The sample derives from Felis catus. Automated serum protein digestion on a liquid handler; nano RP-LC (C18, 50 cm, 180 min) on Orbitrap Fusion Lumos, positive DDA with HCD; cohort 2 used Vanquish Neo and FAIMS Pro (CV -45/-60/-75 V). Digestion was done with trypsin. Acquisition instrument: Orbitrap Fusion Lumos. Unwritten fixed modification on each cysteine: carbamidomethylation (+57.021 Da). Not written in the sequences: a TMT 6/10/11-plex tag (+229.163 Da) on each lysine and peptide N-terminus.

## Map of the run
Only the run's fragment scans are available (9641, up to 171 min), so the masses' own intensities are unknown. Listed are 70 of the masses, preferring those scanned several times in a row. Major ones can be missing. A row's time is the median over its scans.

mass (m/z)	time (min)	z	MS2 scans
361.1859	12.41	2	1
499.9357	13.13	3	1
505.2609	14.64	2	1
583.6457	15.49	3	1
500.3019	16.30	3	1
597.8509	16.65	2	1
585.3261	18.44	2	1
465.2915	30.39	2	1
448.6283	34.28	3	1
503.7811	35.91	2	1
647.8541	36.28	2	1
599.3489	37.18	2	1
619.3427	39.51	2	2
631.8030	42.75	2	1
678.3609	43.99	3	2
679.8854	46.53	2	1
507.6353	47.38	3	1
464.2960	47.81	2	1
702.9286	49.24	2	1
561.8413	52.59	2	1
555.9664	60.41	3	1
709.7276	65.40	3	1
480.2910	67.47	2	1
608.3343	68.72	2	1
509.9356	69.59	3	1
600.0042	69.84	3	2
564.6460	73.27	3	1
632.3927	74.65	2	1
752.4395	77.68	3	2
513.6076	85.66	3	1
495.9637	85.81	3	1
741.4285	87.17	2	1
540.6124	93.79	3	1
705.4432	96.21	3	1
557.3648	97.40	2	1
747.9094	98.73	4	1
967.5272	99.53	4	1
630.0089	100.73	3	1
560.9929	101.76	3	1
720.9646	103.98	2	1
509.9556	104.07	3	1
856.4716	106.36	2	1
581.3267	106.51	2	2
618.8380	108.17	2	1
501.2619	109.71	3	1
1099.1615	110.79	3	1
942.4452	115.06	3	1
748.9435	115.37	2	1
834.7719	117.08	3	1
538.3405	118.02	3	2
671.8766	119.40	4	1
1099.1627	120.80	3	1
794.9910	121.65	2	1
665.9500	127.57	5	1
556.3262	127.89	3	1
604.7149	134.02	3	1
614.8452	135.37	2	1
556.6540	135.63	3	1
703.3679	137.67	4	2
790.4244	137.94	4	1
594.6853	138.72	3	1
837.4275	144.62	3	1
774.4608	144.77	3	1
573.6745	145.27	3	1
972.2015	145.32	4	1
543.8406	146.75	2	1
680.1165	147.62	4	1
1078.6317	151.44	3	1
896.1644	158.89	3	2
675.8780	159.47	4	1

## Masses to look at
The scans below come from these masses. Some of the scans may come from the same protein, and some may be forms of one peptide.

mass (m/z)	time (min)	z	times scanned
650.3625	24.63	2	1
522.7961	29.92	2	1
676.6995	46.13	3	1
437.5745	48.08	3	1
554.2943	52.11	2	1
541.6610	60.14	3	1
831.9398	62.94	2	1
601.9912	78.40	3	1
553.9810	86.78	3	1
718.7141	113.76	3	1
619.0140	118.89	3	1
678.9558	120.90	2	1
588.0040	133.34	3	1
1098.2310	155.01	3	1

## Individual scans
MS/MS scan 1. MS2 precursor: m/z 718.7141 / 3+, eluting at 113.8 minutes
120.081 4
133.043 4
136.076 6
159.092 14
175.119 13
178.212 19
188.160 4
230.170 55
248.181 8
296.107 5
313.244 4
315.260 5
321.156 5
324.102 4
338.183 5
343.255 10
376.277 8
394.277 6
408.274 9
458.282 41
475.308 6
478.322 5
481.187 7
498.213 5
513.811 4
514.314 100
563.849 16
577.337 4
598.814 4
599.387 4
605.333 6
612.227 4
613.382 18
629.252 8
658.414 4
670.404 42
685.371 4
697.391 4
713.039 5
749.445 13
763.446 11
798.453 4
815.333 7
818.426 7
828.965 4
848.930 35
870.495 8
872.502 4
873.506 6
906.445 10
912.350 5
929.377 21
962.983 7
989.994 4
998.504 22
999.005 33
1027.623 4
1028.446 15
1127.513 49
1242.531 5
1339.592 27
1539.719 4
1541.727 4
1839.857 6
Annotated peaks:
| m/z | ion |
|---|---|
| 133.043 | Imm-C(cam) |
| 136.076 | Imm-Y |
| 159.092 | Imm-W |
| 175.119 | y1 |
| 230.170 | intact tag |
| 296.107 | internal-CY-CO |
| 315.260 | a1 |
| 321.156 | y2-NH3 |
| 324.102 | internal-CY |
| 338.183 | y2 |
| 343.255 | b1 |
| 408.274 | b3 2+ |
| 458.282 | b2 |
| 481.187 | y3-NH3 |
| 498.213 | y3 |
| 514.314 | b5 2+ |
| 563.849 | b6 2+ |
| 612.227 | y4-NH3 |
| 613.382 | b7 2+ |
| 629.252 | y4 |
| 670.404 | b8 2+ |
| 685.371 | internal-DKPD |
| 713.039 | p-NH3 3+ |
| 763.446 | b9 2+ |
| 815.333 | y5 |
| 828.965 | b10 2+ |
| 848.930 | y11 2+ |
| 906.445 | y12 2+ |
| 912.350 | y6-NH3 |
| 929.377 | y6 |
| 1027.623 | b5 |
| 1028.446 | y7 |
| 1127.513 | y8 |
| 1242.531 | y9 |
| 1339.592 | y10 |
Leading candidate: LDKPDVVNWMCYR
Conf.: near certain
Other contenders: n/a

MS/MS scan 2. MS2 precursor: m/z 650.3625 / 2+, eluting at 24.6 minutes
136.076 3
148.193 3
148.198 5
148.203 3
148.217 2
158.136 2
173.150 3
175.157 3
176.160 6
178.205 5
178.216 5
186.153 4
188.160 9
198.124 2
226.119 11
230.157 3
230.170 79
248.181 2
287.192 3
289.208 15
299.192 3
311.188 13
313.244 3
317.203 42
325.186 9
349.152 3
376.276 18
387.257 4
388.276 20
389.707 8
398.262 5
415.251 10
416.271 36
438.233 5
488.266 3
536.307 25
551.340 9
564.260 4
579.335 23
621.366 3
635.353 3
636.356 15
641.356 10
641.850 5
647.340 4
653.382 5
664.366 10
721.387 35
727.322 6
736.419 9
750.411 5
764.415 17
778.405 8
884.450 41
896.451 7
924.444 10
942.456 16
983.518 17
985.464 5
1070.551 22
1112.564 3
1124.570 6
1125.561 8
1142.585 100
Annotated peaks:
| m/z | ion |
|---|---|
| 136.076 | Imm-Y |
| 230.170 | intact tag |
| 289.208 | a1 |
| 317.203 | b1 |
| 349.152 | internal-YGQ |
| 376.276 | y1 |
| 388.276 | a2 |
| 398.262 | b2-H2O |
| 416.271 | b2 |
| 536.307 | y2 |
| 551.340 | a3 |
| 579.335 | b3 |
| 636.356 | b4 |
| 641.356 | p-H2O 2+ |
| 641.850 | p-NH3 2+ |
| 647.340 | y3-NH3 |
| 664.366 | y3 |
| 721.387 | y4 |
| 736.419 | a5 |
| 764.415 | b5 |
| 884.450 | y5 |
| 896.451 | a6 |
| 924.444 | b6 |
| 983.518 | y6 |
Leading candidate: SVYGQCK
Conf.: near certain
Other contenders: n/a

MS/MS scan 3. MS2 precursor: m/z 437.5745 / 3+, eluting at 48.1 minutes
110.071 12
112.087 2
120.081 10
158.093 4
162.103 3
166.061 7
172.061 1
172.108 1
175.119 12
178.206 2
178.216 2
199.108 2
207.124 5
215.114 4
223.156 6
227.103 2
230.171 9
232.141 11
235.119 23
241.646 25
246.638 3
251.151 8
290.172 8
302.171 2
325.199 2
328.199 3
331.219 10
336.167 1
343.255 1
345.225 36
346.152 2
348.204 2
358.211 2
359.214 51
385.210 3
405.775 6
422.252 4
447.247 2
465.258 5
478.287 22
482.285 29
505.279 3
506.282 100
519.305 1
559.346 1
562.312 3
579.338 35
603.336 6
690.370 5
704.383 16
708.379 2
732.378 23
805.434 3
Annotated peaks:
| m/z | ion |
|---|---|
| 110.071 | Imm-H |
| 112.087 | Imm-R-NH3 |
| 120.081 | Imm-F |
| 158.093 | y1-NH3 |
| 175.119 | y1 |
| 199.108 | internal-PE-CO |
| 207.124 | internal-PH-CO |
| 215.114 | y2-NH3 |
| 223.156 | internal-HL-CO |
| 227.103 | internal-PE |
| 230.171 | intact tag |
| 232.141 | y2 |
| 235.119 | internal-PH |
| 241.646 | y4 2+ |
| 251.151 | internal-HL |
| 290.172 | y5 2+ |
| 328.199 | y3-NH3 |
| 331.219 | a1 |
| 345.225 | y3 |
| 348.204 | internal-PHL |
| 359.214 | b1 |
| 465.258 | y4-NH3 |
| 478.287 | a2 |
| 482.285 | y4 |
| 506.282 | b2 |
| 562.312 | y5-NH3 |
| 579.338 | y5 |
| 603.336 | b3 |
| 690.370 | y6-H2O |
| 704.383 | a4 |
| 708.379 | y6 |
| 732.378 | b4 |
| 805.434 | y7 |
Leading candidate: EFPEPHLGR
Conf.: near certain
Other contenders: n/a

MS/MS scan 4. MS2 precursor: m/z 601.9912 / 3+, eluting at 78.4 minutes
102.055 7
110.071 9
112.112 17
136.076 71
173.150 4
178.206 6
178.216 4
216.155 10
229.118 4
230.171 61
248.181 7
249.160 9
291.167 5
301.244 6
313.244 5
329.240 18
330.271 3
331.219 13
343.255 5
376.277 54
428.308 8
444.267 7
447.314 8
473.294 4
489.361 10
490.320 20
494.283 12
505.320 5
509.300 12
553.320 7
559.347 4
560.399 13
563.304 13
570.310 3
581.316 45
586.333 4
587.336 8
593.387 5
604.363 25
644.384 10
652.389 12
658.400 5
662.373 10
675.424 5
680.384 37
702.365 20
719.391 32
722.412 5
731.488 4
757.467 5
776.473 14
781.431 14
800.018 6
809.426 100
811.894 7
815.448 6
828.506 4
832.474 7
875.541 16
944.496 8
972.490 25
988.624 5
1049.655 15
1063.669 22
Annotated peaks:
| m/z | ion |
|---|---|
| 102.055 | Imm-E |
| 136.076 | Imm-Y |
| 229.118 | internal-VE |
| 230.171 | intact tag |
| 331.219 | b1 |
| 376.277 | y1 |
| 473.294 | y2-NH3 |
| 490.320 | y2 |
| 494.283 | b2 |
| 553.320 | a3 |
| 563.304 | b3-H2O |
| 581.316 | b3 |
| 587.336 | y3-NH3 |
| 604.363 | y3 |
| 652.389 | a4 |
| 662.373 | b4-H2O |
| 680.384 | b4 |
| 702.365 | y4-NH3 |
| 719.391 | y4 |
| 781.431 | a5 |
| 809.426 | b5 |
| 815.448 | y5-NH3 |
| 832.474 | y5 |
| 944.496 | a6 |
| 972.490 | b6 |
Leading candidate: TYSVEYLDNNK
Conf.: near certain
Other contenders: n/a

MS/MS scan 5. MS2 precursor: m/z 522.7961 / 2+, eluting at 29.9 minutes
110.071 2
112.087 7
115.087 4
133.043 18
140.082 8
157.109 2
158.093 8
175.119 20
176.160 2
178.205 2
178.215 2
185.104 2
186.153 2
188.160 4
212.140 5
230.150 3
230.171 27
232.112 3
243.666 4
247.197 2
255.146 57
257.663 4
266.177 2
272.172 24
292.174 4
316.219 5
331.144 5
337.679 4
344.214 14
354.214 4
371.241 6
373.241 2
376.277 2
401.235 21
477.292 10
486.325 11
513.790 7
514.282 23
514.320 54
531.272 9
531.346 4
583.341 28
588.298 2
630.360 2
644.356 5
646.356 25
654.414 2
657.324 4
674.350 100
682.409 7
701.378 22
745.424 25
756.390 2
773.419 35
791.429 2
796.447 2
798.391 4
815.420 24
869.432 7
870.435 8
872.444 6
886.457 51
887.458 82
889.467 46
Annotated peaks:
| m/z | ion |
|---|---|
| 112.087 | Imm-R-NH3 |
| 133.043 | Imm-C(cam) |
| 157.109 | y1-H2O |
| 158.093 | y1-NH3 |
| 175.119 | y1 |
| 230.171 | intact tag |
| 255.146 | y2-NH3 |
| 272.172 | y2 |
| 316.219 | a1 |
| 331.144 | internal-GLC |
| 344.214 | b1 |
| 354.214 | y3-NH3 |
| 371.241 | y3 |
| 373.241 | a2 |
| 401.235 | b2 |
| 486.325 | a3 |
| 513.790 | p-H2O 2+ |
| 514.282 | p-NH3 2+ |
| 514.320 | b3 |
| 531.272 | y4 |
| 644.356 | y5 |
| 646.356 | a4 |
| 657.324 | b4-NH3 |
| 674.350 | b4 |
| 701.378 | y6 |
| 745.424 | a5 |
| 756.390 | b5-NH3 |
| 773.419 | b5 |
Leading candidate: NGLCVPR
Conf.: near certain
Other contenders: n/a

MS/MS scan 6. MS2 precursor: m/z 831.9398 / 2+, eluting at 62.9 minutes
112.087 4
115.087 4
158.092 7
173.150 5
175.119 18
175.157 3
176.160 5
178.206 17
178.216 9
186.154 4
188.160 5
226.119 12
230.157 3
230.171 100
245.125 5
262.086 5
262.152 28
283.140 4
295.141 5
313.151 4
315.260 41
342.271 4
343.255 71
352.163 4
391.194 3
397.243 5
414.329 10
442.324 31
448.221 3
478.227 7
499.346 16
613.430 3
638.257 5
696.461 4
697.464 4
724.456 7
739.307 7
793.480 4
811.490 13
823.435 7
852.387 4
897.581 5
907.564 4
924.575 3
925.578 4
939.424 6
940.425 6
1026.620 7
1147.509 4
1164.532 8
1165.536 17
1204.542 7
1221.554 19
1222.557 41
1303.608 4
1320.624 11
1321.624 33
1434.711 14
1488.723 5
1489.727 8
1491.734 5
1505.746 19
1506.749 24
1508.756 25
Annotated peaks: no assignments
Leading candidate: no reliable match

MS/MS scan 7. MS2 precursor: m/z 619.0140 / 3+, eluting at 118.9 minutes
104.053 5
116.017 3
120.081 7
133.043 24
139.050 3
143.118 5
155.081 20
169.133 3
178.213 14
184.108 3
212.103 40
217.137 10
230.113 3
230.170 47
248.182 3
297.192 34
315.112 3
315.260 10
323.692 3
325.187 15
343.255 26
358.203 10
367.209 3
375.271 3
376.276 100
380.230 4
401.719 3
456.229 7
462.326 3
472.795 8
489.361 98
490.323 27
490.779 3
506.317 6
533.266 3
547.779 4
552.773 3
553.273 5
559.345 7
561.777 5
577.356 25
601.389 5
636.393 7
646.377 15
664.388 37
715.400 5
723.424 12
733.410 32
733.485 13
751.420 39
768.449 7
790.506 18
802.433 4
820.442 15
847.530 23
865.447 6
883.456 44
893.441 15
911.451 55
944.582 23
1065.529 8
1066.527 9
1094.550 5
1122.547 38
Annotated peaks:
| m/z | ion |
|---|---|
| 104.053 | Imm-M |
| 120.081 | Imm-F |
| 133.043 | Imm-C(cam) |
| 155.081 | internal-PG |
| 212.103 | internal-PGG |
| 230.170 | intact tag |
| 315.112 | internal-CPG |
| 315.260 | a1 |
| 325.187 | internal-PGGI |
| 343.255 | b1 |
| 376.276 | y1 |
| 456.229 | internal-PGGIM |
| 462.326 | a2 |
| 472.795 | y7 2+ |
| 489.361 | y2 |
| 490.323 | b2 |
| 559.345 | b3-H2O |
| 577.356 | b3 |
| 636.393 | a4 |
| 646.377 | b4-H2O |
| 664.388 | b4 |
| 723.424 | a5 |
| 733.410 | b5-H2O |
| 733.485 | y4 |
| 751.420 | b5 |
| 790.506 | y5 |
| 847.530 | y6 |
| 883.456 | a6 |
| 893.441 | b6-H2O |
| 911.451 | b6 |
| 944.582 | y7 |
| 1065.529 | b8 |
| 1066.527 | b8 iso1 |
| 1094.550 | a9 |
| 1122.547 | b9 |
Leading candidate: LFSSSCPGGIMLK
Conf.: near certain
Other contenders: n/a

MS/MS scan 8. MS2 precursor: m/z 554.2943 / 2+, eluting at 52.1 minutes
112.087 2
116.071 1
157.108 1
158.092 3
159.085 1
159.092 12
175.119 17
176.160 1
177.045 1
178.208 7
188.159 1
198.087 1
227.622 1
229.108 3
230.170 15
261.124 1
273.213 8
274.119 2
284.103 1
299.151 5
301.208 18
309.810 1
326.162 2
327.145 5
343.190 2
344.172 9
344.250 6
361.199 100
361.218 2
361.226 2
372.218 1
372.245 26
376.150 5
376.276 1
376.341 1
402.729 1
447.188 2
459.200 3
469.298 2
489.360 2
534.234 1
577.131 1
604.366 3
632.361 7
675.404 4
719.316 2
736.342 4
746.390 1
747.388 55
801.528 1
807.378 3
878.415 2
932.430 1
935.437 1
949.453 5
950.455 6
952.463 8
Annotated peaks:
| m/z | ion |
|---|---|
| 112.087 | Imm-R-NH3 |
| 157.108 | y1-H2O |
| 158.092 | y1-NH3 |
| 159.092 | Imm-W |
| 175.119 | y1 |
| 230.170 | intact tag |
| 261.124 | internal-PY |
| 273.213 | a1 |
| 301.208 | b1 |
| 343.190 | y2-H2O |
| 344.172 | y2-NH3 |
| 344.250 | a2 |
| 361.199 | y2 |
| 372.245 | b2 |
| 376.150 | internal-PYD |
| 447.188 | internal-APYD |
| 459.200 | y3-NH3 |
| 469.298 | b3 |
| 604.366 | a4 |
| 632.361 | b4 |
| 719.316 | y5-NH3 |
| 736.342 | y5 |
| 747.388 | b5 |
| 807.378 | y6 |
Leading candidate: AAPYDWR
Conf.: near certain
Other contenders: n/a

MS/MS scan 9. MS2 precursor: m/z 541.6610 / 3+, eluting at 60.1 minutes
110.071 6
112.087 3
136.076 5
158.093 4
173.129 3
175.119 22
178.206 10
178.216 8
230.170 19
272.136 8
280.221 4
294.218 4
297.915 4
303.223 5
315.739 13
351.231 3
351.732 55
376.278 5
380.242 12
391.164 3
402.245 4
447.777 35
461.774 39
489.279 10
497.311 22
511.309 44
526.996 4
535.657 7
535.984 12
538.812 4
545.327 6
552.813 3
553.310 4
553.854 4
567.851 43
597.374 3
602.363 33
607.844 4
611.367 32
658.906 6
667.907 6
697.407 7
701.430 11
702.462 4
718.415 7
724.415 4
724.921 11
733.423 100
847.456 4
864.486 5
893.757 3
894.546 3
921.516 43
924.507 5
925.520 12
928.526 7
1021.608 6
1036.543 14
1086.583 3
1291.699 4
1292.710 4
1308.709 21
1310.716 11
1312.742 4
Annotated peaks:
| m/z | ion |
|---|---|
| 112.087 | Imm-R-NH3 |
| 136.076 | Imm-Y |
| 158.093 | y1-NH3 |
| 175.119 | y1 |
| 230.170 | intact tag |
| 272.136 | y2-NH3 |
| 294.218 | b1 2+ |
| 351.732 | b2 2+ |
| 380.242 | b3 2+ |
| 402.245 | y3 |
| 461.774 | b4 2+ |
| 489.279 | y4 |
| 511.309 | b5 2+ |
| 535.657 | p-H2O 3+ |
| 535.984 | p-NH3 3+ |
| 567.851 | b6 2+ |
| 602.363 | y5 |
| 611.367 | b7 2+ |
| 658.906 | b8-H2O 2+ |
| 667.907 | b8 2+ |
| 701.430 | y6 |
| 702.462 | b2 |
| 921.516 | y8 |
| 1021.608 | b5 |
| 1036.543 | y9 |
Leading candidate: KDGYVLSLNR
Conf.: near certain
Other contenders: n/a

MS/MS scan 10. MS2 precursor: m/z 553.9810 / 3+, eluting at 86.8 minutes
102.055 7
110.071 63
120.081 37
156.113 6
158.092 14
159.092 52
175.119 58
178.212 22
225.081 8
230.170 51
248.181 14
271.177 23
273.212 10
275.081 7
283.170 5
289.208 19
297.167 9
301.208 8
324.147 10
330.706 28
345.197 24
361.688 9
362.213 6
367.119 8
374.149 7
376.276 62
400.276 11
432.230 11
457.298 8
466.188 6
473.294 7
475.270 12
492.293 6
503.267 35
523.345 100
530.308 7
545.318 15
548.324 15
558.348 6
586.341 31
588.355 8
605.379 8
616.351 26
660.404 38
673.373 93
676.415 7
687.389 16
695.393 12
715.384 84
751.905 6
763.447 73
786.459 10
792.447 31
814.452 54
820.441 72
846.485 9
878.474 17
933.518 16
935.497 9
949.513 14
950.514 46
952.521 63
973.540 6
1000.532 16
Annotated peaks:
| m/z | ion |
|---|---|
| 102.055 | Imm-E |
| 110.071 | Imm-H |
| 120.081 | Imm-F |
| 159.092 | Imm-W |
| 230.170 | intact tag |
| 273.212 | a1 |
| 301.208 | b1 |
| 330.706 | y3 2+ |
| 376.276 | y1 |
| 400.276 | b2 |
| 457.298 | b3 |
| 523.345 | y2 |
| 558.348 | a4 |
| 586.341 | b4 |
| 660.404 | y3 |
| 687.389 | a5 |
| 715.384 | b5 |
| 786.459 | a6 |
| 814.452 | b6 |
| 846.485 | y4 |
| 1000.532 | b7 |
Leading candidate: AVGEEVWHFK
Conf.: near certain
Other contenders: n/a

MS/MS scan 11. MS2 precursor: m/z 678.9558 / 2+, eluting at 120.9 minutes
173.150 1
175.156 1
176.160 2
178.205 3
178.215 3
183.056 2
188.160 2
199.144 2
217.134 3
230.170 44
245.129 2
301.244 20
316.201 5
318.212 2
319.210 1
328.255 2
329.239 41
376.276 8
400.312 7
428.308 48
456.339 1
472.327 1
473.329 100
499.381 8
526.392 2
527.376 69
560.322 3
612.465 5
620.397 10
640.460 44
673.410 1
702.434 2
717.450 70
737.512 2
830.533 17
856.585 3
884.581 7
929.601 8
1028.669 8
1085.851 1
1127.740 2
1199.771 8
Annotated peaks:
| m/z | ion |
|---|---|
| 199.144 | internal-VV |
| 217.134 | internal-PF-CO |
| 230.170 | intact tag |
| 245.129 | internal-PF |
| 301.244 | a1 |
| 329.239 | b1 |
| 376.276 | y1 |
| 400.312 | a2 |
| 428.308 | b2 |
| 473.329 | y2 |
| 499.381 | a3 |
| 527.376 | b3 |
| 612.465 | a4 |
| 620.397 | y3 |
| 640.460 | b4 |
| 717.450 | y4 |
| 737.512 | b5 |
| 830.533 | y5 |
| 856.585 | a6 |
| 884.581 | b6 |
| 929.601 | y6 |
| 1028.669 | y7 |
Leading candidate: VVVLPFPK
Conf.: near certain
Other contenders: n/a

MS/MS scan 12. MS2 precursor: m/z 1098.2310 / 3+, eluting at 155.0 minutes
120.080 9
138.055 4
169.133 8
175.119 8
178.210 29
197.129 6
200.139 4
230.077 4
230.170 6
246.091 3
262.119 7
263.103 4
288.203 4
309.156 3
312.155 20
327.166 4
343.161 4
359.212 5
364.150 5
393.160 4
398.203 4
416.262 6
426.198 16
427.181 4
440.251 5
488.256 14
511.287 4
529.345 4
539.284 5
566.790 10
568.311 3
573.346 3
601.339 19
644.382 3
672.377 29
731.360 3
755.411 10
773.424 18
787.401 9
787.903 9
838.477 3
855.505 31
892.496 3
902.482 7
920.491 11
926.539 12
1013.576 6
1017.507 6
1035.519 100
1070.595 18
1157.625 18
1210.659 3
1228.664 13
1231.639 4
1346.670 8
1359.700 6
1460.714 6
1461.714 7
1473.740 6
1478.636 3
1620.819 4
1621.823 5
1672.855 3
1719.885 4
Annotated peaks:
| m/z | ion |
|---|---|
| 120.080 | Imm-F |
| 169.133 | internal-PV-CO |
| 175.119 | y1 |
| 197.129 | internal-PV |
| 230.077 | internal-DN |
| 230.170 | intact tag |
| 246.091 | internal-NM |
| 262.119 | internal-FN |
| 263.103 | internal-FD |
| 288.203 | y2 |
| 309.156 | internal-PTQ-H2O |
| 312.155 | internal-DPV |
| 327.166 | internal-PTQ |
| 343.161 | internal-DNI |
| 359.212 | b1 |
| 364.150 | internal-TFD |
| 393.160 | internal-FNM |
| 398.203 | internal-APTQ |
| 416.262 | y3 |
| 426.198 | internal-PVDN |
| 427.181 | internal-DPVD |
| 440.251 | internal-PTQL |
| 488.256 | b2 |
| 529.345 | y4 |
| 539.284 | internal-PVDNI |
| 568.311 | internal-PTQLQ |
| 573.346 | a3 |
| 601.339 | b3 |
| 644.382 | a4 |
| 672.377 | b4 |
| 755.411 | b5-H2O |
| 773.424 | b5 |
| 838.477 | y7-NH3 |
| 855.505 | y7 |
| 892.496 | a6 |
| 902.482 | b6-H2O |
| 920.491 | b6 |
| 926.539 | y8 |
| 1013.576 | y9 |
| 1017.507 | b7-H2O |
| 1035.519 | b7 |
| 1070.595 | y10 |
| 1157.625 | y11 |
| 1210.659 | y12-H2O |
| 1228.664 | y12 |
| 1231.639 | b9 |
| 1346.670 | b10 |
| 1359.700 | y13 |
| 1460.714 | b11 |
| 1461.714 | b11 iso1 |
| 1473.740 | y14 |
| 1620.819 | y15 |
| 1621.823 | y15 iso1 |
| 1672.855 | b13 |
| 1719.885 | y16 |
Leading candidate: EELATFDPVDNIVFNMASGSAPTQLQLR
Conf.: near certain
Other contenders: n/a

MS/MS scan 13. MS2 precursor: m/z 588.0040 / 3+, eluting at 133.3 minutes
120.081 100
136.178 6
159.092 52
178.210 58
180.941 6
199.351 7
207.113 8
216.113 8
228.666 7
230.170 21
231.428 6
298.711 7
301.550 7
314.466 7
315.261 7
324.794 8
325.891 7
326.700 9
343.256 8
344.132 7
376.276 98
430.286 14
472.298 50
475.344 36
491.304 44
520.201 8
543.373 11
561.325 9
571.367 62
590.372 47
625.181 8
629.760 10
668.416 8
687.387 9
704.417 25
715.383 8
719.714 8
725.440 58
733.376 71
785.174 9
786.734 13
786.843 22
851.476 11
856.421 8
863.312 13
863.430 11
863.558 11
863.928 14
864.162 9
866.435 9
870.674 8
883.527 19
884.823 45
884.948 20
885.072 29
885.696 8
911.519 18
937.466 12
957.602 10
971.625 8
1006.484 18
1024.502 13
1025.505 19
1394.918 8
Annotated peaks:
| m/z | ion |
|---|---|
| 120.081 | Imm-F |
| 159.092 | Imm-W |
| 230.170 | intact tag |
| 315.261 | a1 |
| 343.256 | b1 |
| 376.276 | y1 |
| 472.298 | b2 |
| 475.344 | y2 |
| 543.373 | a3 |
| 571.367 | b3 |
| 590.372 | y3 |
| 668.416 | b4 |
| 687.387 | y4-NH3 |
| 704.417 | y4 |
| 725.440 | b5 |
| 851.476 | y5 |
| 883.527 | a6 |
| 911.519 | b6 |
Leading candidate: IEVPGWFNDVK
Conf.: near certain
Other contenders: n/a
Further peaks fit a co-eluting peptide: TVMGDFGSFVDK, 3+, precursor 587.65. Ions: b2 430.286, y2 491.304, b3 561.325, b5 733.376, b7 937.466, b8 1024.502

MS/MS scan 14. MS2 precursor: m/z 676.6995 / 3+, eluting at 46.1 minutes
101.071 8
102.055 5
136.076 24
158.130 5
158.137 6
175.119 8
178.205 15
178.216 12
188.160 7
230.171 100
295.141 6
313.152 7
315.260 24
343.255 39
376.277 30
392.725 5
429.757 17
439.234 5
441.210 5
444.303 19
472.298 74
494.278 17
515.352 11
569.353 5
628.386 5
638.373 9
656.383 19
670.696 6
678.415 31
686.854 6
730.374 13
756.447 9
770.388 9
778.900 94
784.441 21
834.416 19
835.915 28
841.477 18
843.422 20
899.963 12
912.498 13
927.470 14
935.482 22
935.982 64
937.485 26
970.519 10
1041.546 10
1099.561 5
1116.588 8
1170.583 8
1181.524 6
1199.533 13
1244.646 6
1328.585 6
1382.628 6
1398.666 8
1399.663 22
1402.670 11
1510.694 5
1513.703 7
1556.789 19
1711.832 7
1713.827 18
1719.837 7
Annotated peaks:
| m/z | ion |
|---|---|
| 101.071 | Imm-Q |
| 102.055 | Imm-E |
| 136.076 | Imm-Y |
| 230.171 | intact tag |
| 295.141 | internal-PSQ-H2O |
| 313.152 | internal-PSQ |
| 315.260 | a1 |
| 343.255 | b1 |
| 376.277 | y1 |
| 429.757 | y4 2+ |
| 441.210 | internal-PSQQ |
| 444.303 | a2 |
| 472.298 | b2 |
| 494.278 | y5 2+ |
| 515.352 | y2-NH3 |
| 569.353 | b3 |
| 628.386 | a4 |
| 638.373 | b4-H2O |
| 656.383 | b4 |
| 670.696 | p-H2O 3+ |
| 678.415 | y3-NH3 |
| 686.854 | y8 2+ |
| 730.374 | y9 2+ |
| 756.447 | a5 |
| 770.388 | y10-NH3 2+ |
| 778.900 | y10 2+ |
| 784.441 | b5 |
| 834.416 | y11-H2O 2+ |
| 841.477 | y4-NH3 |
| 843.422 | y11 2+ |
| 912.498 | b6 |
| 970.519 | y5-NH3 |
| 1041.546 | b7 |
| 1099.561 | y6-NH3 |
| 1116.588 | y6 |
| 1170.583 | b8 |
| 1244.646 | y7 |
| 1556.789 | y10 |
Leading candidate: LEPSQQEEYYRK
Conf.: near certain
Other contenders: n/a

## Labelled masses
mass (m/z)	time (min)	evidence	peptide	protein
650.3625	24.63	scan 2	SVYGQCK	FETUB
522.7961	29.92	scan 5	NGLCVPR	APOM
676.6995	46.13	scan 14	LEPSQQEEYYRK	LCAT
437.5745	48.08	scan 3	EFPEPHLGR	APOM
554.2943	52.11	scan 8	AAPYDWR	LCAT
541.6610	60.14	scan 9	KDGYVLSLNR	FETUB
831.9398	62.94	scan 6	unknown	-
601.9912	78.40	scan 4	TYSVEYLDNNK	LCAT
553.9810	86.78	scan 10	AVGEEVWHFK	NCAM1
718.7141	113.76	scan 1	LDKPDVVNWMCYR	LCAT
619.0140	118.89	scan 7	LFSSSCPGGIMLK	APOM
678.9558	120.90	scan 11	VVVLPFPK	FETUB
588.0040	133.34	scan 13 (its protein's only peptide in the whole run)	IEVPGWFNDVK	TIMD4 (rests on one peptide)
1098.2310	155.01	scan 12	EELATFDPVDNIVFNMASGSAPTQLQLR	APOM

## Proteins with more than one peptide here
- Scans 1, 4, 8 and 14: 4 peptides of Lecithin-cholesterol acyltransferase (LCAT, A0ABI7W3W3). These scans cover residues 64-76, 130-140 and 165-183 of its 423 residues.
- Scans 2, 9 and 11: 3 peptides of Cystatin fetuin-B-type domain-containing protein (FETUB, A0ABI7ZI23). These scans cover residues 96-105, 152-158 and 394-401 of its 423 residues.
- Scans 3, 5, 7 and 12: 4 peptides of Apolipoprotein M (APOM, A0ABI7ZGX9). These scans cover residues 35-43, 55-82, 89-95 and 120-132 of its 185 residues.